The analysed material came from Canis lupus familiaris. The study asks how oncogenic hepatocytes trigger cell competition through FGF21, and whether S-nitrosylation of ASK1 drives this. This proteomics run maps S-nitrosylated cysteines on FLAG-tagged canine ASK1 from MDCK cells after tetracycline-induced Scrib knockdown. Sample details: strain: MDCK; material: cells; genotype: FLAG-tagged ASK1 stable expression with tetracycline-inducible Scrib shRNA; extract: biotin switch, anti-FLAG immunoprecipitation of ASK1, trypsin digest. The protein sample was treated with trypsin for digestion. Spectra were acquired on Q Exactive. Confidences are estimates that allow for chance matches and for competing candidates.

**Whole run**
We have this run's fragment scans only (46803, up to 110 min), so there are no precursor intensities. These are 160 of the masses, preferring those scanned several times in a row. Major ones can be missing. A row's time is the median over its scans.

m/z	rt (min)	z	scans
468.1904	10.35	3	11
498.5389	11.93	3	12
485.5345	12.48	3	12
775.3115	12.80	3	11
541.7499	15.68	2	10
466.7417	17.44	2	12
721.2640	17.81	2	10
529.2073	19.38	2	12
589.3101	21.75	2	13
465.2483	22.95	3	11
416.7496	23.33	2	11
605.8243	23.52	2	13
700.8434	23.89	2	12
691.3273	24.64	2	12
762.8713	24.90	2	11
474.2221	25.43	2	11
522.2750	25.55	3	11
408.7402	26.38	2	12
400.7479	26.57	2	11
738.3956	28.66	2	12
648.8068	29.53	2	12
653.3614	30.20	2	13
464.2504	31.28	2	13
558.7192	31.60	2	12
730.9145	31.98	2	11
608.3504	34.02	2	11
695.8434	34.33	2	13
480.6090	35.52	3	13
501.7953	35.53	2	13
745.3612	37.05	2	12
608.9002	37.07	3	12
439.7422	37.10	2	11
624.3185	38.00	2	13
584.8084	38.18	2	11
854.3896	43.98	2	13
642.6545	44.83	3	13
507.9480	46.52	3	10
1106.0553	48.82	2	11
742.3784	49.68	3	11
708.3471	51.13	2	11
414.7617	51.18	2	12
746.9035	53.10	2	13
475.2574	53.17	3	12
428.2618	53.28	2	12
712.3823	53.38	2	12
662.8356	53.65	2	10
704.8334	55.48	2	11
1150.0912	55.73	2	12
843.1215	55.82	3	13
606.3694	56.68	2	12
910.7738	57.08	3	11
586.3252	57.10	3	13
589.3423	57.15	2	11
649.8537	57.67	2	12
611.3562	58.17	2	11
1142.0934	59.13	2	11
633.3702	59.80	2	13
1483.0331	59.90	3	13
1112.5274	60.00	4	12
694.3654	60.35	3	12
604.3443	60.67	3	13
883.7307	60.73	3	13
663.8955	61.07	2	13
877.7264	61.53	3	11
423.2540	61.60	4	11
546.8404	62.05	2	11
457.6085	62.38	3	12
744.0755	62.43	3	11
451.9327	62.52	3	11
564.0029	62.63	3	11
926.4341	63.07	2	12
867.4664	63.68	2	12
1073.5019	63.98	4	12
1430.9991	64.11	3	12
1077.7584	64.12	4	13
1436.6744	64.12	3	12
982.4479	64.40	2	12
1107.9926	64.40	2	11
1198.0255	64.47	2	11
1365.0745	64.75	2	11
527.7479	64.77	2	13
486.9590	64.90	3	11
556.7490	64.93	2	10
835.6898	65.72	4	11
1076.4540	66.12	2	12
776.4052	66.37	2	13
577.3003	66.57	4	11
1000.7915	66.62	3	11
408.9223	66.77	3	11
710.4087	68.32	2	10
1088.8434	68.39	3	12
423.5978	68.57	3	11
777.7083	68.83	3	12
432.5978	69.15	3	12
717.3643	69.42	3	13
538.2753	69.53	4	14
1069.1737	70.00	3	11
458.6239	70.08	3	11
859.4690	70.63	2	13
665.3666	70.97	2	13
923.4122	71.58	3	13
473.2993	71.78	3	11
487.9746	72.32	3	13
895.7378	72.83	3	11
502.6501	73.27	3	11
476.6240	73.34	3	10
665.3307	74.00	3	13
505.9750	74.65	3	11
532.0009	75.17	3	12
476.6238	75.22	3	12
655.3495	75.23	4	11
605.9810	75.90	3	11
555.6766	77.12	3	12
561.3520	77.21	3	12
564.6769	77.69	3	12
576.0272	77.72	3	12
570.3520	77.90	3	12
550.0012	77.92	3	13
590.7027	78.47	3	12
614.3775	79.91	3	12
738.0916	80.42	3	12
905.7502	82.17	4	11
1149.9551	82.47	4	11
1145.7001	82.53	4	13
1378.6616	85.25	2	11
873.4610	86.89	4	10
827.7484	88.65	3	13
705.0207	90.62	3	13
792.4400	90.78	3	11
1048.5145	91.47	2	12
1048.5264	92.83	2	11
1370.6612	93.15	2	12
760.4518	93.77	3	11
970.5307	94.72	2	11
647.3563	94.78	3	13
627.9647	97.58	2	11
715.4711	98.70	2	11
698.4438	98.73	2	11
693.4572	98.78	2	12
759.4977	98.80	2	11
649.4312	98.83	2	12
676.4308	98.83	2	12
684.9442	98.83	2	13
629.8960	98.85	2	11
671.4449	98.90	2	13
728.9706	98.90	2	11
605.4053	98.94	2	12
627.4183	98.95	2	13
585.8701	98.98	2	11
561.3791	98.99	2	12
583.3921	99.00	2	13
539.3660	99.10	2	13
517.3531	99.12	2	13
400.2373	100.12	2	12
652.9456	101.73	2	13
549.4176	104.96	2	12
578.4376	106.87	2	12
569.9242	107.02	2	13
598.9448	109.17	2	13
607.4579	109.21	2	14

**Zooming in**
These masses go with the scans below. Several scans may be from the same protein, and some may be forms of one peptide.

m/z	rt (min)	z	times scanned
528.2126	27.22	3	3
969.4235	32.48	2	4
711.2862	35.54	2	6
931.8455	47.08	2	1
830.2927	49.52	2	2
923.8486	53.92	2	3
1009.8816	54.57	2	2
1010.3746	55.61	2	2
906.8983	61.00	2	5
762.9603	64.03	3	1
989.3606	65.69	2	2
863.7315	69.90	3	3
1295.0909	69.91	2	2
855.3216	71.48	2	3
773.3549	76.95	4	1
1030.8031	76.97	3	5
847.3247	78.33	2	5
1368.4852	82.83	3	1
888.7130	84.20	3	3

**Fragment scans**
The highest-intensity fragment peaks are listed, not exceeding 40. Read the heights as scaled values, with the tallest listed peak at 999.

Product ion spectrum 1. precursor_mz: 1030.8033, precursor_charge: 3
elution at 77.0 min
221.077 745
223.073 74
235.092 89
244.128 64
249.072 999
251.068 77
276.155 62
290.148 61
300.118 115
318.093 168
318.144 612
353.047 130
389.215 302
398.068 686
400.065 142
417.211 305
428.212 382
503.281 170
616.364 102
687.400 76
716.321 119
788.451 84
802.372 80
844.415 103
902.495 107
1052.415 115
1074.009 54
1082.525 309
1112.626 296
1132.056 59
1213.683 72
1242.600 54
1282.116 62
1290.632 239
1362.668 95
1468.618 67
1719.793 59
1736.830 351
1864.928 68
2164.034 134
What each peak is:
249.072 b2
221.077 a2
398.068 b3
318.144 internal-PGY
428.212 internal-PSDK
1736.830 y15
1082.525 y19²⁺
417.211 internal-PGYV
1112.626 y10
1290.632 y23²⁺
503.281 y4
2164.034 y19
300.118 internal-PSD
902.495 y8
616.364 y5
1362.668 y12
788.451 y7
687.400 y6
1213.683 y11
1864.928 y16
244.128 internal-DK
1282.116 y23-NH3²⁺
276.155 y2
1719.793 y15-NH3
1132.056 y20²⁺
1074.009 y19-NH3²⁺
Peptide candidates:
* C[+45.9877]VC[+45.9877]LPGYVPSDKPNYC[+45.9877]TPLNTALNLEK [0.90]
Source protein: Latent-transforming growth factor beta-binding protein 1 (LTBP1, A0A8P0SBA8)

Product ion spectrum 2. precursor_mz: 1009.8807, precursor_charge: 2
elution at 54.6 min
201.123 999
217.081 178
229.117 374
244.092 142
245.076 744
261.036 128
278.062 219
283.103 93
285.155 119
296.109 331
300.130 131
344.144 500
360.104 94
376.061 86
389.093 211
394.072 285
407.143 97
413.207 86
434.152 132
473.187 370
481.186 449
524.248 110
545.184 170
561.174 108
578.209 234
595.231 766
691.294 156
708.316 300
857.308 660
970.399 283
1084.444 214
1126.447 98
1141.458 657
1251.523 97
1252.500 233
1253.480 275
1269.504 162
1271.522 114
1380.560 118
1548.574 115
What each peak is:
201.123 a2
595.231 y5
245.076 internal-DE
857.308 y7
1141.458 y10
344.144 b3
481.186 y4
229.117 b2
473.187 b4
296.109 y2
708.316 y6
394.072 internal-DEC[+45.9877]
970.399 y8
578.209 y5-NH3
1252.500 y11-NH3
278.062 internal-C[+45.9877]Q
1084.444 y9
217.081 internal-DE-CO
1269.504 y11
691.294 y6-NH3
434.152 internal-GNLC[+45.9877]
300.130 internal-QGN
285.155 internal-GNL
1380.560 y12-NH3
407.143 y3-NH3
376.061 internal-DEC[+45.9877]-H2O
Peptide candidates:
* DIDEC[+45.9877]QQGNLC[+45.9877]INGQC[+45.9877]K [0.90]
Source protein: Latent-transforming growth factor beta-binding protein 1 (LTBP1, A0A8P0SBA8)

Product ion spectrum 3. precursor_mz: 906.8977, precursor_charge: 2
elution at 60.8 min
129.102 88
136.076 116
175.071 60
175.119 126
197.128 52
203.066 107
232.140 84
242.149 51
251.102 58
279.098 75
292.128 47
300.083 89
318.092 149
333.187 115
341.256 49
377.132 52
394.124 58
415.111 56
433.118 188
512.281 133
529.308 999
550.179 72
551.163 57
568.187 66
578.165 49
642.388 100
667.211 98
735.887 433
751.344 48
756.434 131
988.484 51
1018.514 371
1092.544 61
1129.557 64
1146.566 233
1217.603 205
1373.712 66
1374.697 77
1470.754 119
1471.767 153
What each peak is:
529.308 y5
1018.514 y9
1146.566 y10
1217.603 y11
433.118 b4
318.092 b3
512.281 y5-NH3
756.434 y7
175.119 y1
136.076 imm(Y)
333.187 y3
203.066 b2
642.388 y6
300.083 b3-H2O
232.140 y2
279.098 internal-DY
175.071 a2
251.102 internal-DY-CO
394.124 internal-DDY
415.111 b4-H2O
197.128 internal-PV
377.132 internal-LC[+45.9877]N
242.149 internal-QL
578.165 b5-H2O
Peptide candidates:
* DSDDYAQLC[+45.9877]NIPVTGR [0.90]
Source protein: Latent-transforming growth factor beta-binding protein 1 (LTBP1, A0A8P0SBA8)

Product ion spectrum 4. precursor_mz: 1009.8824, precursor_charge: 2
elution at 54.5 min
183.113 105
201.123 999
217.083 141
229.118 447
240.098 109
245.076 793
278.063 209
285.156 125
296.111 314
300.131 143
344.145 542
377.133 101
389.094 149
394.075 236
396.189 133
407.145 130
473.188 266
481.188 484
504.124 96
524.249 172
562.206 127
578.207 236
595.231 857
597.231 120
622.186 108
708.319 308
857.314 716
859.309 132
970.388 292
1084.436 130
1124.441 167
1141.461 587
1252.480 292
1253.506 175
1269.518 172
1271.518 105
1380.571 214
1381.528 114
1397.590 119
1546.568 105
The same precursor as scan 2 and at about the same time. Recurring here: scan 2's y4, y5, y6, y7, y8, y9, y10 and y11.
What each peak is:
201.123 a2
595.231 y5
245.076 internal-DE
857.314 y7
1141.461 y10
344.145 b3
481.188 y4
229.118 b2
296.111 y2
708.319 y6
1252.480 y11-NH3
970.388 y8
473.188 b4
394.075 internal-DEC[+45.9877]
578.207 y5-NH3
278.063 internal-C[+45.9877]Q
1269.518 y11
1124.441 y10-NH3
300.131 internal-QGN
217.083 internal-DE-CO
1084.436 y9
407.145 y3-NH3
285.156 internal-GNL
1397.590 y12
622.186 b5
1546.568 y13
377.133 internal-NLC[+45.9877]
Peptide candidates:
* DIDEC[+45.9877]QQGNLC[+45.9877]INGQC[+45.9877]K [0.90]
Source protein: Latent-transforming growth factor beta-binding protein 1 (LTBP1, A0A8P0SBA8)

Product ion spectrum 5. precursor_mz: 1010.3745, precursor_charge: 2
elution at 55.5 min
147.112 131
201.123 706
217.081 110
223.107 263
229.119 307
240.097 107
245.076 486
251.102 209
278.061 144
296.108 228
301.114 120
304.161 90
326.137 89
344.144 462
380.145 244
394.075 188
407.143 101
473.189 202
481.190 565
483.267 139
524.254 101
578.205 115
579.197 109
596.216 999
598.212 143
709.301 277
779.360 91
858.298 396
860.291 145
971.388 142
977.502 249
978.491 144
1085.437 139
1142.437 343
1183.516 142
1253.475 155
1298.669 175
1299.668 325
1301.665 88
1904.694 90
Against scan 4, the neutral mass is about 0.98 Da heavier. The peaks in common include scan 4's b2, b3, b4, y2 and y4. Moved by the same mass: that scan's y5 to 596.216, y6 to 709.301, y7 to 858.298, y8 to 971.388, y9 to 1085.437.
What each peak is:
596.216 y5
201.123 a2
481.190 y4
245.076 internal-DE
344.144 b3
858.298 y7
1142.437 y10
229.119 b2
709.301 y6
296.108 y2
473.189 b4
394.075 internal-DEC[+45.9877]
1253.475 y11-NH3
860.291 b7-H2O
278.061 internal-C[+45.9877]Q
971.388 y8
1085.437 y9
147.112 y1
301.114 internal-N[+0.9840]GQ
217.081 internal-DE-CO
579.197 y5-NH3
407.143 y3-NH3
1904.694 y16
326.137 b3-H2O
Peptide candidates:
* DIDEC[+45.9877]QQGNLC[+45.9877]IN[+0.9840]GQC[+45.9877]K [0.90]
Source protein: Latent-transforming growth factor beta-binding protein 1 (LTBP1, A0A8P0SBA8)

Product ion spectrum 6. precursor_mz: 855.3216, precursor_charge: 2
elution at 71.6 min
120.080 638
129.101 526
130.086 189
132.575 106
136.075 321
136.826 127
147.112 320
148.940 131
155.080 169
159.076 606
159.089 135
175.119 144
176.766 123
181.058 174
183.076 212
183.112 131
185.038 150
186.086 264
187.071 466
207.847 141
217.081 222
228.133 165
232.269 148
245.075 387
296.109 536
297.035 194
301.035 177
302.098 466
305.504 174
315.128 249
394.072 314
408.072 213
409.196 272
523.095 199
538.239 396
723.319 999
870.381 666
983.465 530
What each peak is:
723.319 y6
870.381 y7
120.080 imm(F)
159.076 a2
296.109 y2
983.465 y8
129.101 y1-H2O
302.098 b3
187.071 b2
538.239 y4
245.075 internal-DE
147.112 y1
394.072 internal-DEC[+45.9877]
409.196 y3
186.086 internal-GQ
315.128 internal-GQE
217.081 internal-DE-CO
130.086 y1-NH3
Peptide candidates:
* DADEC[+45.9877]M[+15.9949]LFGQEIC[+45.9877]K [0.90]
Source protein: Latent-transforming growth factor beta-binding protein 1 (LTBP1, A0A8P0SBA8)

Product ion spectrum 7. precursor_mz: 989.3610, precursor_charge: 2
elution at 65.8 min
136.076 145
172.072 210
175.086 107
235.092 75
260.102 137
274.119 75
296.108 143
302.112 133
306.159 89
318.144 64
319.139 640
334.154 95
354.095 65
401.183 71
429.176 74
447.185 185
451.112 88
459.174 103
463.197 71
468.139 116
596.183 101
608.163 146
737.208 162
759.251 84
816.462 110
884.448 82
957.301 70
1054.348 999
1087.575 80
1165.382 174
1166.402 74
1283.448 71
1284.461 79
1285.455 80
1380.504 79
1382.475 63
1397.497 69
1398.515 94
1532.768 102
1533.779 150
What each peak is:
1054.348 y8
319.139 b3
172.072 b2
447.185 internal-PGYE
1165.382 y9-NH3
737.208 y5
608.163 y4
136.076 imm(Y)
296.108 y2
302.112 b3-NH3
468.139 b4
459.174 y3
596.183 internal-PGYEC[+45.9877]
451.112 b4-NH3
759.251 internal-PGYEC[+45.9877]Y
1285.455 y10+2i
1284.461 y10+i
1283.448 y10
957.301 y7
1397.497 y11
354.095 internal-GFC[+45.9877]
318.144 internal-PGY
Peptide candidates:
* NGFC[+45.9877]LNTQPGYEC[+45.9877]YC[+45.9877]K [0.90]
Source protein: Latent-transforming growth factor beta-binding protein 1 (LTBP1, A0A8P0SBA8)

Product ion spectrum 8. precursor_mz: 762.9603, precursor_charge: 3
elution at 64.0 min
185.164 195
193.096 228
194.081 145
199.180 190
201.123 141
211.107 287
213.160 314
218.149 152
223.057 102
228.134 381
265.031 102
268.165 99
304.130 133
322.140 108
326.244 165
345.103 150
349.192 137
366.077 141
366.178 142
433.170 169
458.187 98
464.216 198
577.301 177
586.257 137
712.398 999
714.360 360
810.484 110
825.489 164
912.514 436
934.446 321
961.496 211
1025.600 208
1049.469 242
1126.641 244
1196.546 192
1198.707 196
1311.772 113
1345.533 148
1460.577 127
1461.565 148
What each peak is:
228.134 b2
714.360 y6
934.446 y8
211.107 b2-NH3
1049.469 y9
464.216 y4
1196.546 y10
577.301 y5
218.149 y2
1345.533 y11
366.178 internal-HLD
201.123 y2-NH3
366.077 internal-TC[+45.9877]D
349.192 y3
304.130 internal-GYT-H2O
1460.577 y12
322.140 internal-GYT
Peptide candidates:
* VQEGYTC[+45.9877]DC[+45.9877]FDGYHLDMAK [0.90]
Source protein: Latent-transforming growth factor beta-binding protein 1 (LTBP1, A0A8P0SBA8)

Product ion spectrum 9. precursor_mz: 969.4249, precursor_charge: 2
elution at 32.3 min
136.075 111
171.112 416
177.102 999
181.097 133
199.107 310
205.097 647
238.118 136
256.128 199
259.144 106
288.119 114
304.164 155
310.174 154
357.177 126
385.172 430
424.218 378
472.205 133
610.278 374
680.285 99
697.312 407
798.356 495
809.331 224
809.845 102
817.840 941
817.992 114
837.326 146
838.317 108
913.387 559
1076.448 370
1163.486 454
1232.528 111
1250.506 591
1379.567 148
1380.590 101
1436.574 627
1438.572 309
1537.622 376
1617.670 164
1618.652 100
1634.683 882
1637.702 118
What each peak is:
177.102 a2
817.840 y15²⁺
1634.683 y15
205.097 b2
1436.574 y13
1250.506 y11
913.387 y8
798.356 y7
1163.486 y10
385.172 internal-PTGE
171.112 internal-PT-CO
697.312 y6
424.218 y3
1537.622 y14
610.278 y5
1076.448 y9
199.107 internal-PT
809.331 y15-NH3²⁺
256.128 internal-PTG
304.164 b3
310.174 y2
1379.567 y12
238.118 internal-PTG-H2O
472.205 internal-PTGES
181.097 internal-PT-H2O
288.119 internal-TGE
136.075 imm(Y)
680.285 y6-NH3
Peptide candidates:
* GFVPTGESSYDTSGENYK [0.99]
Source protein: Latent-transforming growth factor beta-binding protein 1 (LTBP1, A0A8P0SBA8)

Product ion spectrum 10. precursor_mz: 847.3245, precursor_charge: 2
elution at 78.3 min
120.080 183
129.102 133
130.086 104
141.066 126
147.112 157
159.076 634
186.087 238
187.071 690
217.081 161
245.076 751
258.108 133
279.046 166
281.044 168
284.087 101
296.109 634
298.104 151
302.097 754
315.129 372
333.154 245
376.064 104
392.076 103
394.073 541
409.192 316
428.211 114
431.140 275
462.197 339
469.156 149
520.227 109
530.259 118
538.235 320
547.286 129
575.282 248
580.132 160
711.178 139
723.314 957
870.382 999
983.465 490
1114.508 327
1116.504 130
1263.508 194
Against scan 6, this peptide measures about 15.99 Da lighter. Shared peaks include scan 6's b3, y1, y2, y3, y4, y6, y7 and y8.
What each peak is:
870.382 y7
723.314 y6
302.097 b3
245.076 internal-DE
187.071 b2
296.109 y2
159.076 a2
394.073 internal-DEC[+45.9877]
983.465 y8
315.129 internal-GQE
462.197 internal-FGQE
1114.508 y9
538.235 y4
409.192 y3
431.140 b4
333.154 internal-FGQ
186.087 internal-GQ
1263.508 y10
120.080 imm(F)
281.044 internal-C[+45.9877]M
279.046 internal-EC[+45.9877]
217.081 internal-DE-CO
580.132 b5
147.112 y1
711.178 b6
129.102 y1-H2O
258.108 internal-QE
428.211 internal-GQEI
520.227 y4-H2O
376.064 internal-DEC[+45.9877]-H2O
130.086 y1-NH3
284.087 b3-H2O
Peptide candidates:
* DADEC[+45.9877]MLFGQEIC[+45.9877]K [0.90]
Source protein: Latent-transforming growth factor beta-binding protein 1 (LTBP1, A0A8P0SBA8)

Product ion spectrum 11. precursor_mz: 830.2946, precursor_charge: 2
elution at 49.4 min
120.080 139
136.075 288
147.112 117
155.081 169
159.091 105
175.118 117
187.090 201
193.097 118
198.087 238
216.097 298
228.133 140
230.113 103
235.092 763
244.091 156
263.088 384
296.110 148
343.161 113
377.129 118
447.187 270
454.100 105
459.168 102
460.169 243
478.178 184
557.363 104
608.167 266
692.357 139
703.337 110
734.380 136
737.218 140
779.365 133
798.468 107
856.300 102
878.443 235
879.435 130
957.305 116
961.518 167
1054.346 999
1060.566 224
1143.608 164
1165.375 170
Against scan 7, this peptide measures about 318.13 Da lighter. Recurring here: scan 7's y2, y3, y4, y5, y7 and y8.
What each peak is:
1054.346 y8
235.092 a2
263.088 b2
216.097 internal-NT
136.075 imm(Y)
447.187 internal-PGYE
608.167 y4
460.169 b4-H2O
198.087 internal-NT-H2O
478.178 b4
1165.375 y9-NH3
155.081 internal-PG
296.110 y2
737.218 y5
228.133 internal-LN
377.129 b3
147.112 y1
957.305 y7
230.113 internal-TQ
459.168 y3
Peptide candidates:
* C[+45.9877]LNTQPGYEC[+45.9877]YC[+45.9877]K [0.90]
Source protein: Latent-transforming growth factor beta-binding protein 1 (LTBP1, A0A8P0SBA8)

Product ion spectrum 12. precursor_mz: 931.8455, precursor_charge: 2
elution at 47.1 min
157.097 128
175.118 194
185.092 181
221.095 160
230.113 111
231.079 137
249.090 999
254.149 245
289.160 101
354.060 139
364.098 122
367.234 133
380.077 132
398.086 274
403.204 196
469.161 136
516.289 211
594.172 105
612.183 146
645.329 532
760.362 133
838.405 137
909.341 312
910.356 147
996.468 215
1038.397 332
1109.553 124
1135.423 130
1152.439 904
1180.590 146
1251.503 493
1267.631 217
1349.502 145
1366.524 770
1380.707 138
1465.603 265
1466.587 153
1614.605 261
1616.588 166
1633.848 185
What each peak is:
249.090 b2
1152.439 y9
1366.524 y11
645.329 y5
1251.503 y10
1038.397 y8
909.341 y7
398.086 b3
1465.603 y12
1614.605 y13
516.289 y4
403.204 y3
175.118 y1
185.092 b2-CH4SO
221.095 a2
612.183 b5
1349.502 y11-NH3
231.079 b2-H2O
760.362 y6
380.077 b3-H2O
1135.423 y9-NH3
364.098 internal-C[+45.9877]VD
594.172 b5-H2O
289.160 y2
Peptide candidates:
* M[+15.9949]TC[+45.9877]VDVNEC[+45.9877]DELNNR [0.90]
Source protein: Latent-transforming growth factor beta-binding protein 1 (LTBP1, A0A8P0SBA8)

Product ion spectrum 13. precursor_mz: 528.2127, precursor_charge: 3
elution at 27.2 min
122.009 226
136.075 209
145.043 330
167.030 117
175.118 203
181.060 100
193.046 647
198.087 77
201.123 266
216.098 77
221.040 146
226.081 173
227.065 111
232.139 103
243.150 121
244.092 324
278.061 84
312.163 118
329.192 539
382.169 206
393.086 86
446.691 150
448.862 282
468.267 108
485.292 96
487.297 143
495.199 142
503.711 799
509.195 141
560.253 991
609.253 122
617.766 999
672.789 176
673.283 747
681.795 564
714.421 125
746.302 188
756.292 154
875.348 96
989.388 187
What each peak is:
617.766 y10²⁺
560.253 y9²⁺
503.711 y8²⁺
673.283 y11-NH3²⁺
193.046 a2
681.795 y11²⁺
329.192 y3
244.092 internal-QD
382.169 y6²⁺
175.118 y1
746.302 y6-NH3
989.388 y8-NH3
672.789 y11-H2O²⁺
756.292 y12²⁺
446.691 y7²⁺
221.040 b2
495.199 y8-NH3²⁺
609.253 y10-NH3²⁺
243.150 y4²⁺
312.163 y3-NH3
468.267 y4-NH3
232.139 y2
875.348 y7-NH3
485.292 y4
393.086 internal-C[+45.9877]QD
278.061 internal-C[+45.9877]Q
216.098 internal-QD-CO
Peptide candidates:
* AC[+45.9877]QDINEC[+45.9877]ERPGR [0.90]
Source protein: Latent-transforming growth factor beta-binding protein 1 (LTBP1, A0A8P0SBA8)

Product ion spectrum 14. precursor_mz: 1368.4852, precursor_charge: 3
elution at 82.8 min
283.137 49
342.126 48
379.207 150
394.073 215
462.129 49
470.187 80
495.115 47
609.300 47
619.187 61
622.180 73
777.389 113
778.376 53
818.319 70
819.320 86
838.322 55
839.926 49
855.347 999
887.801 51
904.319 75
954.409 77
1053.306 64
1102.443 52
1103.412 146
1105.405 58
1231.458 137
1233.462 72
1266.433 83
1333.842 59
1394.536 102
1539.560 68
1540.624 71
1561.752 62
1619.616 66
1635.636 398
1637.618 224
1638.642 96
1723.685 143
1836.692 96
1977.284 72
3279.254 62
What each peak is:
855.347 y7
1635.636 y14
394.073 b3
379.207 y3
1103.412 y9
1231.458 y10
1394.536 y11
1836.692 y16
470.187 internal-PDEQ
954.409 y8
622.180 b5
818.319 y14²⁺
619.187 internal-PDEQC[+45.9877]
838.322 y7-NH3
342.126 internal-PDE
609.300 y5
Peptide candidates:
* C[+45.9877]EDIDEC[+45.9877]LTPSTC[+45.9877]PDEQC[+45.9877]VNSPGSYQC[+45.9877]VPC[+45.9877]TEGFR isolated at M+2 [0.85]
* something unlisted [0.15]
Source protein: Latent-transforming growth factor beta-binding protein 1 (LTBP1, A0A8P0SBA8)

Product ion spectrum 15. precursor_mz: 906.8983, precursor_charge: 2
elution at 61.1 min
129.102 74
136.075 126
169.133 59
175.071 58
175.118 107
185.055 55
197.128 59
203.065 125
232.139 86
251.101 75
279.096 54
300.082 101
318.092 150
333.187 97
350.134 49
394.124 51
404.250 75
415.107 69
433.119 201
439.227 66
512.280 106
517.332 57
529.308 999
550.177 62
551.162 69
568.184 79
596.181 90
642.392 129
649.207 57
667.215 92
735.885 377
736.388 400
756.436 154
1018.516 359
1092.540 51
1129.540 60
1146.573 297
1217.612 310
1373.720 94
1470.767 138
Same precursor as scan 3 and at about the same time. Shared peaks include that scan's y2, y3, y5, y6, y7, y9, y10 and y11.
What each peak is:
529.308 y5
1018.516 y9
1217.612 y11
1146.573 y10
433.119 b4
756.436 y7
318.092 b3
642.392 y6
136.075 imm(Y)
203.065 b2
175.118 y1
512.280 y5-NH3
300.082 b3-H2O
333.187 y3
667.215 b6
596.181 b5
232.139 y2
568.184 a5
251.101 internal-DY-CO
415.107 b4-H2O
1129.540 y10-NH3
197.128 internal-PV
169.133 internal-PV-CO
175.071 a2
649.207 b6-H2O
185.055 b2-H2O
279.096 internal-DY
394.124 internal-DDY
350.134 internal-DYA
Peptide candidates:
* DSDDYAQLC[+45.9877]NIPVTGR [0.90]
Source protein: Latent-transforming growth factor beta-binding protein 1 (LTBP1, A0A8P0SBA8)

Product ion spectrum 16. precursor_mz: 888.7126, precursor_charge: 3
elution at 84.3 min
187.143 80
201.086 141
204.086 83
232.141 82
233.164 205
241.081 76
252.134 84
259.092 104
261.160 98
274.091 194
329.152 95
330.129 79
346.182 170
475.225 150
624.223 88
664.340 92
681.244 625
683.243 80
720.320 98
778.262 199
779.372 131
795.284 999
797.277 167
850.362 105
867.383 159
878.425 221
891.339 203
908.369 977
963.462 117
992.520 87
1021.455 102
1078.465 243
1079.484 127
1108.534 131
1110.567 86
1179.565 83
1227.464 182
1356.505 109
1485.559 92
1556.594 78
What each peak is:
795.284 y7
908.369 y8
681.244 y6
1078.465 y10
233.164 a2
891.339 y8-NH3
778.262 y7-NH3
1227.464 y11
346.182 y3
867.383 b7
475.225 y4
201.086 internal-AE
1108.534 b9
1356.505 y12
850.362 b7-NH3
259.092 internal-EE
1021.455 y9
261.160 b2
329.152 y3-NH3
1485.559 y13
624.223 y5
1179.565 b10
232.141 y2
330.129 internal-AEE
1556.594 y14
241.081 internal-EE-H2O
Peptide candidates:
* FLNSFEELQAEEC[+45.9877]GILNGC[+45.9877]ENGR [0.90]
Source protein: Latent-transforming growth factor beta-binding protein 1 (LTBP1, A0A8P0SBA8)

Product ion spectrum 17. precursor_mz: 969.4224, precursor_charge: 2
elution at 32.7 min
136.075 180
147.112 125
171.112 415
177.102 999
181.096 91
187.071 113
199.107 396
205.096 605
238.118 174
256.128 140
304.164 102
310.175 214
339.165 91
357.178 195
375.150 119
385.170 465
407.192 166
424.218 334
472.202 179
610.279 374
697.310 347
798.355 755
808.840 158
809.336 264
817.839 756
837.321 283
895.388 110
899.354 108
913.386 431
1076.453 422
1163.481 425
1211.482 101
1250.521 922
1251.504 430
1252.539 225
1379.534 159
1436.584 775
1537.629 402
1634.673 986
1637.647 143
Same precursor as scan 9 and at about the same time. Shared peaks include that scan's y8, y9, y10, y11, y13, y14, y15 and y15²⁺.
What each peak is:
177.102 a2
1634.673 y15
1250.521 y11
1436.584 y13
817.839 y15²⁺
798.355 y7
205.096 b2
385.170 internal-PTGE
913.386 y8
1163.481 y10
1076.453 y9
171.112 internal-PT-CO
1537.629 y14
199.107 internal-PT
610.279 y5
697.310 y6
424.218 y3
809.336 y15-NH3²⁺
310.175 y2
136.075 imm(Y)
472.202 internal-PTGES
238.118 internal-PTG-H2O
407.192 y3-NH3
1379.534 y12
808.840 y15-H2O²⁺
256.128 internal-PTG
147.112 y1
375.150 internal-TGES
187.071 internal-GE
895.388 y8-H2O
304.164 b3
181.096 internal-PT-H2O
Peptide candidates:
* GFVPTGESSYDTSGENYK [0.99]
Source protein: Latent-transforming growth factor beta-binding protein 1 (LTBP1, A0A8P0SBA8)

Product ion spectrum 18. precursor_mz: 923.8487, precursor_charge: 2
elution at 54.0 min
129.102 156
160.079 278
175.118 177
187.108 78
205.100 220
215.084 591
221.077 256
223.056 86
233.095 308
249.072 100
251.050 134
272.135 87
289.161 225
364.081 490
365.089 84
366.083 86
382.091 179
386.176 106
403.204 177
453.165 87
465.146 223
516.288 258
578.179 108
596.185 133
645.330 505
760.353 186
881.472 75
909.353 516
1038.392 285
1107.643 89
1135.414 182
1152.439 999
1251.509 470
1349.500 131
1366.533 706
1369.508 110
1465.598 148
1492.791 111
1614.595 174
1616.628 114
Against scan 12, the neutral mass is about 15.99 Da lighter. Shared peaks include that scan's y6, y7, y8, y9, y10, y11, y12 and y13. Moved by the same mass: scan 12's b2 to 233.095, b3 to 382.091, b5 to 596.185.
What each peak is:
1152.439 y9
1366.533 y11
215.084 b2-H2O
909.353 y7
645.330 y5
364.081 b3-H2O
1251.509 y10
233.095 b2
1038.392 y8
516.288 y4
221.077 internal-C[+45.9877]V-CO
289.161 y2
465.146 internal-TC[+45.9877]VD
205.100 a2
760.353 y6
1135.414 y9-NH3
382.091 b3
403.204 y3
175.118 y1
1614.595 y13
1465.598 y12
251.050 internal-TC[+45.9877]
596.185 b5
1349.500 y11-NH3
578.179 b5-H2O
386.176 y3-NH3
249.072 internal-C[+45.9877]V
272.135 y2-NH3
223.056 internal-TC[+45.9877]-CO
Peptide candidates:
* MTC[+45.9877]VDVNEC[+45.9877]DELNNR [0.90]
Source protein: Latent-transforming growth factor beta-binding protein 1 (LTBP1, A0A8P0SBA8)

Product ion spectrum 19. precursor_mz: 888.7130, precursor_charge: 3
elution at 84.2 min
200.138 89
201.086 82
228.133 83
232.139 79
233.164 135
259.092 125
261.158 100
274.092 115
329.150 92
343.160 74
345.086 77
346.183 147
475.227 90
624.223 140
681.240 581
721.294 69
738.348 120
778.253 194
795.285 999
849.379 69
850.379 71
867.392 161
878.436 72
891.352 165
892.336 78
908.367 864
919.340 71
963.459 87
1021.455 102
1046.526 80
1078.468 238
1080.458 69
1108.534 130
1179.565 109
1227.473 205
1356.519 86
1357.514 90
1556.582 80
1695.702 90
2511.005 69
Same precursor as scan 16 and at about the same time. The peaks in common include that scan's y6, y7, y8, y9, y10, y11, y12 and y14.
What each peak is:
795.285 y7
908.367 y8
681.240 y6
1078.468 y10
1227.473 y11
778.253 y7-NH3
891.352 y8-NH3
867.392 b7
346.183 y3
624.223 y5
233.164 a2
1108.534 b9
259.092 internal-EE
738.348 b6
1179.565 b10
1021.455 y9
261.158 b2
1357.514 y12+i
475.227 y4
200.138 internal-LN-CO
963.459 b8-NH3
1356.519 y12
228.133 internal-LN
201.086 internal-AE
1556.582 y14
232.139 y2
850.379 b7-H2O+i
849.379 b7-H2O
Peptide candidates:
* FLNSFEELQAEEC[+45.9877]GILNGC[+45.9877]ENGR [0.90]
Source protein: Latent-transforming growth factor beta-binding protein 1 (LTBP1, A0A8P0SBA8)

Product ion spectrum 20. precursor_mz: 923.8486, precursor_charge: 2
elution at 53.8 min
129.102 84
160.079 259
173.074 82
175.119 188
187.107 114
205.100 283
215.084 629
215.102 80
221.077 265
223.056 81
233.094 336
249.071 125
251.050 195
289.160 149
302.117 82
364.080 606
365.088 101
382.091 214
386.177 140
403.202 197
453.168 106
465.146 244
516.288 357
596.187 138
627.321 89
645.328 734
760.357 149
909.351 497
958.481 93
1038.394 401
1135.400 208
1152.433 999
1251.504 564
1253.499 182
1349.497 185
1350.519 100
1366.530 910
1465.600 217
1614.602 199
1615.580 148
The same precursor as scan 18 and at about the same time. Recurring here: that scan's y6, y7, y8, y9, y10, y11, y12 and y13.
What each peak is:
1152.433 y9
1366.530 y11
645.328 y5
215.084 b2-H2O
364.080 b3-H2O
1251.504 y10
909.351 y7
1038.394 y8
516.288 y4
233.094 b2
205.100 a2
221.077 internal-C[+45.9877]V-CO
465.146 internal-TC[+45.9877]VD
1465.600 y12
382.091 b3
1135.400 y9-NH3
1614.602 y13
403.202 y3
251.050 internal-TC[+45.9877]
175.119 y1
1349.497 y11-NH3
289.160 y2
760.357 y6
386.177 y3-NH3
596.187 b5
249.071 internal-C[+45.9877]V
187.107 internal-VD-CO
627.321 y5-H2O
223.056 internal-TC[+45.9877]-CO
215.102 internal-VD
Peptide candidates:
* MTC[+45.9877]VDVNEC[+45.9877]DELNNR [0.90]
Source protein: Latent-transforming growth factor beta-binding protein 1 (LTBP1, A0A8P0SBA8)

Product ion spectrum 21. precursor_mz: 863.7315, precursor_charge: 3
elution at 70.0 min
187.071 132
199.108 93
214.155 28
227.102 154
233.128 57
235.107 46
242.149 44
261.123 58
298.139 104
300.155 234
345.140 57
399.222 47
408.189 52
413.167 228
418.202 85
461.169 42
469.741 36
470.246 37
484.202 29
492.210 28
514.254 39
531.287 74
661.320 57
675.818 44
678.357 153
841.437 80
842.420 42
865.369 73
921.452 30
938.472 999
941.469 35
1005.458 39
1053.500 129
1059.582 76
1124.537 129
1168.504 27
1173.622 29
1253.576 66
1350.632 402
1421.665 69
What each peak is:
938.472 y7
1350.632 y11
300.155 b3
413.167 internal-PEAD
227.102 internal-PE
678.357 y5
187.071 b2
1053.500 y8
1124.537 y9
298.139 internal-APE
199.108 internal-PE-CO
418.202 y3
531.287 y4
1421.665 y12
1253.576 y10
261.123 internal-PY
233.128 internal-PY-CO
345.140 internal-SEQ
661.320 b6
408.189 internal-PYF
399.222 b4
235.107 internal-FS
675.818 y11²⁺
242.149 internal-IQ
1005.458 b9
514.254 b5
470.246 y7²⁺+i
469.741 y7²⁺
921.452 y7-NH3
214.155 internal-IQ-CO
492.210 internal-FSEQ
1168.504 b10
Peptide candidates:
* DALVDFSEQYAPEADPYFIQDR [0.99]
Source protein: Latent-transforming growth factor beta-binding protein 1 (LTBP1, A0A8P0SBA8)

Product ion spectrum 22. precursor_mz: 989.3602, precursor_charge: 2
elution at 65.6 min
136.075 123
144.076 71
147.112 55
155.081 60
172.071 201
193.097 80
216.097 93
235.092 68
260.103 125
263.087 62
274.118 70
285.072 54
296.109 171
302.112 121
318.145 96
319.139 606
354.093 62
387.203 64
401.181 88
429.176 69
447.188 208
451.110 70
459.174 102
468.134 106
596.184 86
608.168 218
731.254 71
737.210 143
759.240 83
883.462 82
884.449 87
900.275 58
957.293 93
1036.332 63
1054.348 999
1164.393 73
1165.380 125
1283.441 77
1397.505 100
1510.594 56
Same precursor as scan 7 and at about the same time. Recurring here: that scan's y2, y3, y4, y5, y7, y8, y10 and y11.
What each peak is:
1054.348 y8
319.139 b3
608.168 y4
447.188 internal-PGYE
172.071 b2
296.109 y2
737.210 y5
1165.380 y9-NH3
136.075 imm(Y)
302.112 b3-NH3
468.134 b4
459.174 y3
1397.505 y11
318.145 internal-PGY
957.293 y7
216.097 internal-NT
596.184 internal-PGYEC[+45.9877]
759.240 internal-PGYEC[+45.9877]Y
1283.441 y10
1164.393 y9-H2O
144.076 a2
451.110 b4-NH3
235.092 internal-C[+45.9877]L-CO
1036.332 y8-H2O
263.087 internal-C[+45.9877]L
354.093 internal-GFC[+45.9877]
155.081 internal-PG
900.275 y6
147.112 y1
Peptide candidates:
* NGFC[+45.9877]LNTQPGYEC[+45.9877]YC[+45.9877]K [0.90]
Source protein: Latent-transforming growth factor beta-binding protein 1 (LTBP1, A0A8P0SBA8)

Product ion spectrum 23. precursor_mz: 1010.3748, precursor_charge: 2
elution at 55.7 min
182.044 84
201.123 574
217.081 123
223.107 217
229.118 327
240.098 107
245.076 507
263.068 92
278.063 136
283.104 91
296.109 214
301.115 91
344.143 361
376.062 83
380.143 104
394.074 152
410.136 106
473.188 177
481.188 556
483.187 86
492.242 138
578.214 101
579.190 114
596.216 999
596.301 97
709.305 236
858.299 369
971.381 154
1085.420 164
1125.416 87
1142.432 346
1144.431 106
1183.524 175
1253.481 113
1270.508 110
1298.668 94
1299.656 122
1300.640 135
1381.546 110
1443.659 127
The same precursor as scan 5 and at about the same time. The peaks in common include scan 5's y2, y4, y5, y6, y7, y8, y9 and y10.
What each peak is:
596.216 y5
201.123 a2
481.188 y4
245.076 internal-DE
858.299 y7
344.143 b3
1142.432 y10
229.118 b2
709.305 y6
296.109 y2
473.188 b4
1085.420 y9
971.381 y8
394.074 internal-DEC[+45.9877]
278.063 internal-C[+45.9877]Q
217.081 internal-DE-CO
579.190 y5-NH3
1253.481 y11-NH3
1270.508 y11
1381.546 y12-NH3
1144.431 b10-H2O
301.115 internal-N[+0.9840]GQ
1125.416 y10-NH3
376.062 internal-DEC[+45.9877]-H2O
Peptide candidates:
* DIDEC[+45.9877]QQGNLC[+45.9877]IN[+0.9840]GQC[+45.9877]K [0.90]
Source protein: Latent-transforming growth factor beta-binding protein 1 (LTBP1, A0A8P0SBA8)

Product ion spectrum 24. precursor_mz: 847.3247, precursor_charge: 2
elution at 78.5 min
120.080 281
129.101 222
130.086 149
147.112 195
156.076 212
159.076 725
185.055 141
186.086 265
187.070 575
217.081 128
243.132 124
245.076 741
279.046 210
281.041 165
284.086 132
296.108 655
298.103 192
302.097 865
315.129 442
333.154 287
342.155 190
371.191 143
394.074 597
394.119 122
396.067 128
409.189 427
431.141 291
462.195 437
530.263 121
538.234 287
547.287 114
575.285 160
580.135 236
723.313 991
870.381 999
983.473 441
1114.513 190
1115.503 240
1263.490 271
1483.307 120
Same precursor as scan 10 and at about the same time. The peaks in common include that scan's y2, y3, y4, y6, y7, y8, y9 and y10.
What each peak is:
870.381 y7
723.313 y6
302.097 b3
245.076 internal-DE
159.076 a2
296.108 y2
394.074 internal-DEC[+45.9877]
187.070 b2
315.129 internal-GQE
983.473 y8
462.195 internal-FGQE
409.189 y3
431.141 b4
538.234 y4
333.154 internal-FGQ
120.080 imm(F)
1263.490 y10
186.086 internal-GQ
580.135 b5
129.101 y1-H2O
279.046 internal-EC[+45.9877]
147.112 y1
1114.513 y9
281.041 internal-C[+45.9877]M
130.086 y1-NH3
371.191 internal-QEI
284.086 b3-H2O
217.081 internal-DE-CO
243.132 internal-EI
Peptide candidates:
* DADEC[+45.9877]MLFGQEIC[+45.9877]K [0.90]
Source protein: Latent-transforming growth factor beta-binding protein 1 (LTBP1, A0A8P0SBA8)

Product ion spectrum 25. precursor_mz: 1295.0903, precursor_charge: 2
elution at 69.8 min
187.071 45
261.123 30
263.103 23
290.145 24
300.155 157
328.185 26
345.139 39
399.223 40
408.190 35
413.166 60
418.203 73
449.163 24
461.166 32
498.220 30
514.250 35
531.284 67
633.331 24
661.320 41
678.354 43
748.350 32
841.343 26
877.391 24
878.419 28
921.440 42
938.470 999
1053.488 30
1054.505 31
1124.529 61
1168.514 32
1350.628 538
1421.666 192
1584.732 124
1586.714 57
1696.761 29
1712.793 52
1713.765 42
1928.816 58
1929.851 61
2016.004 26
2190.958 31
Same neutral mass as scan 21, at another charge and at about the same time. Recurring here: scan 21's y3, y4, y5, y7, y8, y9, y11 and y12.
What each peak is:
938.470 y7
1350.628 y11
1421.666 y12
300.155 b3
1584.732 y13
418.203 y3
531.284 y4
1124.529 y9
413.166 internal-PEAD
1712.793 y14
187.071 b2
678.354 y5
921.440 y7-NH3
661.320 b6
399.223 b4
345.139 internal-SEQ
514.250 b5
408.190 internal-PYF
1168.514 b10
748.350 b7
2190.958 y18
1053.488 y8
261.123 internal-PY
328.185 internal-LVD
290.145 y2
877.391 b8
263.103 internal-DF
Peptide candidates:
* DALVDFSEQYAPEADPYFIQDR [0.99]
Source protein: Latent-transforming growth factor beta-binding protein 1 (LTBP1, A0A8P0SBA8)

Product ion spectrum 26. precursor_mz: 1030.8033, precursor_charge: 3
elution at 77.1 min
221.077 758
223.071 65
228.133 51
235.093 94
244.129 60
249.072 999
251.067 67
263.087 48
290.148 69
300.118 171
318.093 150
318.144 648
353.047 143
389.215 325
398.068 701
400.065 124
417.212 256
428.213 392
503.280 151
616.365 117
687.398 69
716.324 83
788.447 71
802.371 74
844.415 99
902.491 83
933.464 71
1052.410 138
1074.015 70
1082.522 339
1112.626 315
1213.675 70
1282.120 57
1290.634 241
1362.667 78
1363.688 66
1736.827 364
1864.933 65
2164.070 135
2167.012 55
The same precursor as scan 1 and at about the same time. Recurring here: that scan's y8, y10, y11, y12, y15, y16, y19²⁺ and y23²⁺.
What each peak is:
249.072 b2
221.077 a2
398.068 b3
318.144 internal-PGY
428.213 internal-PSDK
1736.827 y15
1082.522 y19²⁺
1112.626 y10
417.212 internal-PGYV
1290.634 y23²⁺
300.118 internal-PSD
503.280 y4
616.365 y5
235.093 internal-C[+45.9877]L-CO
902.491 y8
1362.667 y12
788.447 y7
1213.675 y11
1074.015 y19-NH3²⁺
687.398 y6
1864.933 y16
244.129 internal-DK
1282.120 y23-NH3²⁺
228.133 internal-LN
263.087 internal-C[+45.9877]L
Peptide candidates:
* C[+45.9877]VC[+45.9877]LPGYVPSDKPNYC[+45.9877]TPLNTALNLEK [0.90]
Source protein: Latent-transforming growth factor beta-binding protein 1 (LTBP1, A0A8P0SBA8)

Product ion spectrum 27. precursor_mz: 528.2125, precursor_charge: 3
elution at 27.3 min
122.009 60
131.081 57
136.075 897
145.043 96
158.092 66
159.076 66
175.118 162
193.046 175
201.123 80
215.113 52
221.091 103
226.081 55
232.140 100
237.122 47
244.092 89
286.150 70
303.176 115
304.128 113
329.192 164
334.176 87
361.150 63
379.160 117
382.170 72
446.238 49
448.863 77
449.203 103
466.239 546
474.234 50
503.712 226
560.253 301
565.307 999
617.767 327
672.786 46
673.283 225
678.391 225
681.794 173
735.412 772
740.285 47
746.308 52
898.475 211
The same precursor as scan 13 and at about the same time. The peaks in common include that scan's y1, y2, y3, y6²⁺, y8²⁺, y9²⁺, y10²⁺ and y11²⁺.
What each peak is:
617.767 y10²⁺
560.253 y9²⁺
503.712 y8²⁺
673.283 y11-NH3²⁺
193.046 a2
681.794 y11²⁺
329.192 y3
175.118 y1
232.140 y2
382.170 y6²⁺
158.092 y1-NH3
215.113 y2-NH3
746.308 y6-NH3
672.786 y11-H2O²⁺
Peptide candidates:
* AC[+45.9877]QDINEC[+45.9877]ERPGR [0.90]
Source protein: Latent-transforming growth factor beta-binding protein 1 (LTBP1, A0A8P0SBA8)
Likely co-fragmented peptide: GTYGIVYAGR/2 at m/z 528.78, with b2 159.076, y3 303.176, b4 379.160, y4 466.239, y5 565.307, y6 678.391, y7 735.412, y8 898.475

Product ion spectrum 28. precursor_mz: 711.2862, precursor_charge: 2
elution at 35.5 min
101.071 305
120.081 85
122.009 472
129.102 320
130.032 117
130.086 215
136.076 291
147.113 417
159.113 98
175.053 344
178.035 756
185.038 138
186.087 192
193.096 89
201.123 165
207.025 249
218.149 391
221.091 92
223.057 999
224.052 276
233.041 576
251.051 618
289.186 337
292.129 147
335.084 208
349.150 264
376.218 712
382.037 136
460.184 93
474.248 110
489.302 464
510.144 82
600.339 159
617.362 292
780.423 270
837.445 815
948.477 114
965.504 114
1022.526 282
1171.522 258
What each peak is:
223.057 a2
837.445 y8
376.218 y4
251.051 b2
233.041 b2-H2O
122.009 a1
489.302 y5
147.113 y1
218.149 y2
289.186 y3
129.102 y1-H2O
101.071 imm(Q)
617.362 y6
136.076 imm(Y)
1022.526 y10
780.423 y7
349.150 internal-QGY
1171.522 y11
207.025 internal-C[+45.9877]G
130.086 y1-NH3
335.084 internal-C[+45.9877]GQ
186.087 internal-GQ
201.123 y2-NH3
600.339 y6-NH3
292.129 internal-YQ
382.037 b3-H2O
965.504 y9
948.477 y9-NH3
474.248 y9-H2O²⁺
221.091 internal-GY
193.096 internal-GY-CO
Peptide candidates:
* C[+45.9877]TC[+45.9877]GQGYQLSAAK [0.90]
Source protein: Latent-transforming growth factor beta-binding protein 1 (LTBP1, A0A8P0SBA8)

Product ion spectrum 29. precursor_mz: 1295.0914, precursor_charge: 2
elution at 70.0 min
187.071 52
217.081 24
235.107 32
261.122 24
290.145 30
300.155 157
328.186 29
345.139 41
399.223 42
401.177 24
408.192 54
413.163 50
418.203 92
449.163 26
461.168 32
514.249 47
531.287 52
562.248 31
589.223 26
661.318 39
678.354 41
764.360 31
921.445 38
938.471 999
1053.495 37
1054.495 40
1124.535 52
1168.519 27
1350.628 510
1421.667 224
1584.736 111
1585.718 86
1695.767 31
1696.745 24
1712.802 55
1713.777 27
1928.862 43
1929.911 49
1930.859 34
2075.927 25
Same precursor as scan 25 and at about the same time. Shared peaks include that scan's y5, y7, y8, y9, y11, y12, y13 and y14.
What each peak is:
938.471 y7
1350.628 y11
1421.667 y12
300.155 b3
1584.736 y13
418.203 y3
1712.802 y14
408.192 internal-PYF
1124.535 y9
531.287 y4
187.071 b2
413.163 internal-PEAD
514.249 b5
1928.862 y16
399.223 b4
345.139 internal-SEQ
678.354 y5
1054.495 y8+i
661.318 b6
921.445 y7-NH3
1053.495 y8
235.107 internal-FS
764.360 internal-PYFIQD
1695.767 y14-NH3
290.145 y2
328.186 internal-LVD
1168.519 b10
2075.927 y17
261.122 internal-PY
401.177 y3-NH3
217.081 internal-SE
Peptide candidates:
* DALVDFSEQYAPEADPYFIQDR [0.99]
Source protein: Latent-transforming growth factor beta-binding protein 1 (LTBP1, A0A8P0SBA8)

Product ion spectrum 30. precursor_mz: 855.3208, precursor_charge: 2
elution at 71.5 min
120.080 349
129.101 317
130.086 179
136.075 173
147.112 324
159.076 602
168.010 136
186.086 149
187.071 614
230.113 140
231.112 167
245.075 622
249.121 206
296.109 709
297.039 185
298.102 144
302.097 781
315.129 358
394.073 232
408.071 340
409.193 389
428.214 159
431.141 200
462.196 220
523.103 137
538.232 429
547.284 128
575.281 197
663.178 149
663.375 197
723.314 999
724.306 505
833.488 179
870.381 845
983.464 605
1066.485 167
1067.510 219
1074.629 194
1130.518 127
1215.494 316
The same precursor as scan 6 and at about the same time. Shared peaks include that scan's b3, y1, y2, y3, y4, y6, y7 and y8.
What each peak is:
723.314 y6
870.381 y7
302.097 b3
296.109 y2
245.075 internal-DE
187.071 b2
983.464 y8
159.076 a2
538.232 y4
409.193 y3
315.129 internal-GQE
120.080 imm(F)
147.112 y1
129.101 y1-H2O
1215.494 y10-CH4SO
394.073 internal-DEC[+45.9877]
462.196 internal-FGQE
431.141 b4
297.039 internal-C[+45.9877]M[+15.9949]
130.086 y1-NH3
428.214 internal-GQEI
186.086 internal-GQ
Peptide candidates:
* DADEC[+45.9877]M[+15.9949]LFGQEIC[+45.9877]K [0.90]
Source protein: Latent-transforming growth factor beta-binding protein 1 (LTBP1, A0A8P0SBA8)

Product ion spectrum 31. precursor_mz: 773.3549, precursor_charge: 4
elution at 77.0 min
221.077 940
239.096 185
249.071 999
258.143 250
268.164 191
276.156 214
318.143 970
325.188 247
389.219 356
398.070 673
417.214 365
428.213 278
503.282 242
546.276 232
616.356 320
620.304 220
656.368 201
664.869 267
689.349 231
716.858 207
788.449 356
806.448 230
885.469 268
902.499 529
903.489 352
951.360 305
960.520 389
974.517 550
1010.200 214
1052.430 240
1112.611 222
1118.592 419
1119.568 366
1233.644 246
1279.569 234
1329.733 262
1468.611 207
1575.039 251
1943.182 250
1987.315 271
Same neutral mass as scan 1, at another charge and at about the same time. Shared peaks include that scan's b2, b3, y2, y4, y5, y7, y8 and y10.
What each peak is:
249.071 b2
318.143 internal-PGY
221.077 a2
398.070 b3
902.499 y8
417.214 internal-PGYV
788.449 y7
616.356 y5
428.213 internal-PSDK
885.469 y8-NH3
258.143 y2-H2O
325.188 internal-PLN
503.282 y4
1112.611 y10
276.156 y2
268.164 internal-LPG
Peptide candidates:
* C[+45.9877]VC[+45.9877]LPGYVPSDKPNYC[+45.9877]TPLNTALNLEK [0.90]
Source protein: Latent-transforming growth factor beta-binding protein 1 (LTBP1, A0A8P0SBA8)

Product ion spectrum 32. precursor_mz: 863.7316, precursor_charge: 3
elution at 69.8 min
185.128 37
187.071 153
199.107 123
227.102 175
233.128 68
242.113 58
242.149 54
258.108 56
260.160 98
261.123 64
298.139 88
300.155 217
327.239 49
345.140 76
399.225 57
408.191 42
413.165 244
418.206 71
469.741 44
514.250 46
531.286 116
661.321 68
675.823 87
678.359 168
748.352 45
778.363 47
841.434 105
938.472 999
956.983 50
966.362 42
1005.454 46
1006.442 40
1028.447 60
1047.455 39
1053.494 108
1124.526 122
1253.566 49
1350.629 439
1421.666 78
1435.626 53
The same precursor as scan 21 and at about the same time. The peaks in common include scan 21's y7, y7²⁺, y8, y9, y10, y11, y11²⁺ and y12.
What each peak is:
938.472 y7
1350.629 y11
413.165 internal-PEAD
300.155 b3
227.102 internal-PE
678.359 y5
187.071 b2
199.107 internal-PE-CO
1124.526 y9
531.286 y4
1053.494 y8
841.434 y6
298.139 internal-APE
675.823 y11²⁺
1421.666 y12
345.140 internal-SEQ
418.206 y3
233.128 internal-PY-CO
661.321 b6
261.123 internal-PY
399.225 b4
258.108 internal-EQ
242.149 internal-IQ
1253.566 y10
1005.454 b9
514.250 b5
748.352 b7
469.741 y7²⁺
408.191 internal-PYF
185.128 internal-AL
Peptide candidates:
* DALVDFSEQYAPEADPYFIQDR [0.99]
Source protein: Latent-transforming growth factor beta-binding protein 1 (LTBP1, A0A8P0SBA8)

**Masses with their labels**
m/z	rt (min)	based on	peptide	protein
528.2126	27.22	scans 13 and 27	AC[+45.9877]QDINEC[+45.9877]ERPGR	LTBP1
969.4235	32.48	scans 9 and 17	GFVPTGESSYDTSGENYK	LTBP1
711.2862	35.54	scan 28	C[+45.9877]TC[+45.9877]GQGYQLSAAK	LTBP1
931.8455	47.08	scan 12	M[+15.9949]TC[+45.9877]VDVNEC[+45.9877]DELNNR	LTBP1
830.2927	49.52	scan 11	C[+45.9877]LNTQPGYEC[+45.9877]YC[+45.9877]K	LTBP1
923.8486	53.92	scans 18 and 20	MTC[+45.9877]VDVNEC[+45.9877]DELNNR	LTBP1
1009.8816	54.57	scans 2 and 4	DIDEC[+45.9877]QQGNLC[+45.9877]INGQC[+45.9877]K	LTBP1
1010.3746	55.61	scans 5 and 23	DIDEC[+45.9877]QQGNLC[+45.9877]IN[+0.9840]GQC[+45.9877]K	LTBP1
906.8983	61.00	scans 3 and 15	DSDDYAQLC[+45.9877]NIPVTGR	LTBP1
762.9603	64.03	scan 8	VQEGYTC[+45.9877]DC[+45.9877]FDGYHLDMAK	LTBP1
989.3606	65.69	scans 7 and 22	NGFC[+45.9877]LNTQPGYEC[+45.9877]YC[+45.9877]K	LTBP1
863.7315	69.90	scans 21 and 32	DALVDFSEQYAPEADPYFIQDR	LTBP1
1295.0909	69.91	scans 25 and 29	DALVDFSEQYAPEADPYFIQDR	LTBP1
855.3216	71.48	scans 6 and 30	DADEC[+45.9877]M[+15.9949]LFGQEIC[+45.9877]K	LTBP1
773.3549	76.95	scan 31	C[+45.9877]VC[+45.9877]LPGYVPSDKPNYC[+45.9877]TPLNTALNLEK	LTBP1
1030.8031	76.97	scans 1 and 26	C[+45.9877]VC[+45.9877]LPGYVPSDKPNYC[+45.9877]TPLNTALNLEK	LTBP1
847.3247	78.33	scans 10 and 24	DADEC[+45.9877]MLFGQEIC[+45.9877]K	LTBP1
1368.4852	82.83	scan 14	C[+45.9877]EDIDEC[+45.9877]LTPSTC[+45.9877]PDEQC[+45.9877]VNSPGSYQC[+45.9877]VPC[+45.9877]TEGFR isolated at M+2	LTBP1
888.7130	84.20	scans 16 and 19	FLNSFEELQAEEC[+45.9877]GILNGC[+45.9877]ENGR	LTBP1

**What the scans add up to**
- Scans 1, 2, 3, 4, 5, 6, 7, 8, 9, 10, 11, 12, 13, 14, 15, 16, 17, 18, 19, 20, 21, 22, 23, 24, 25, 26, 27, 28, 29, 30, 31 and 32: 14 peptides of Latent-transforming growth factor beta-binding protein 1 (LTBP1, A0A8P0SBA8). These scans cover residues 985-1019, 1068-1084, 1092-1104, 1188-1200, 1393-1440, 1556-1571, 1578-1622, 1626-1659 and 1677-1703 of its 1708 residues.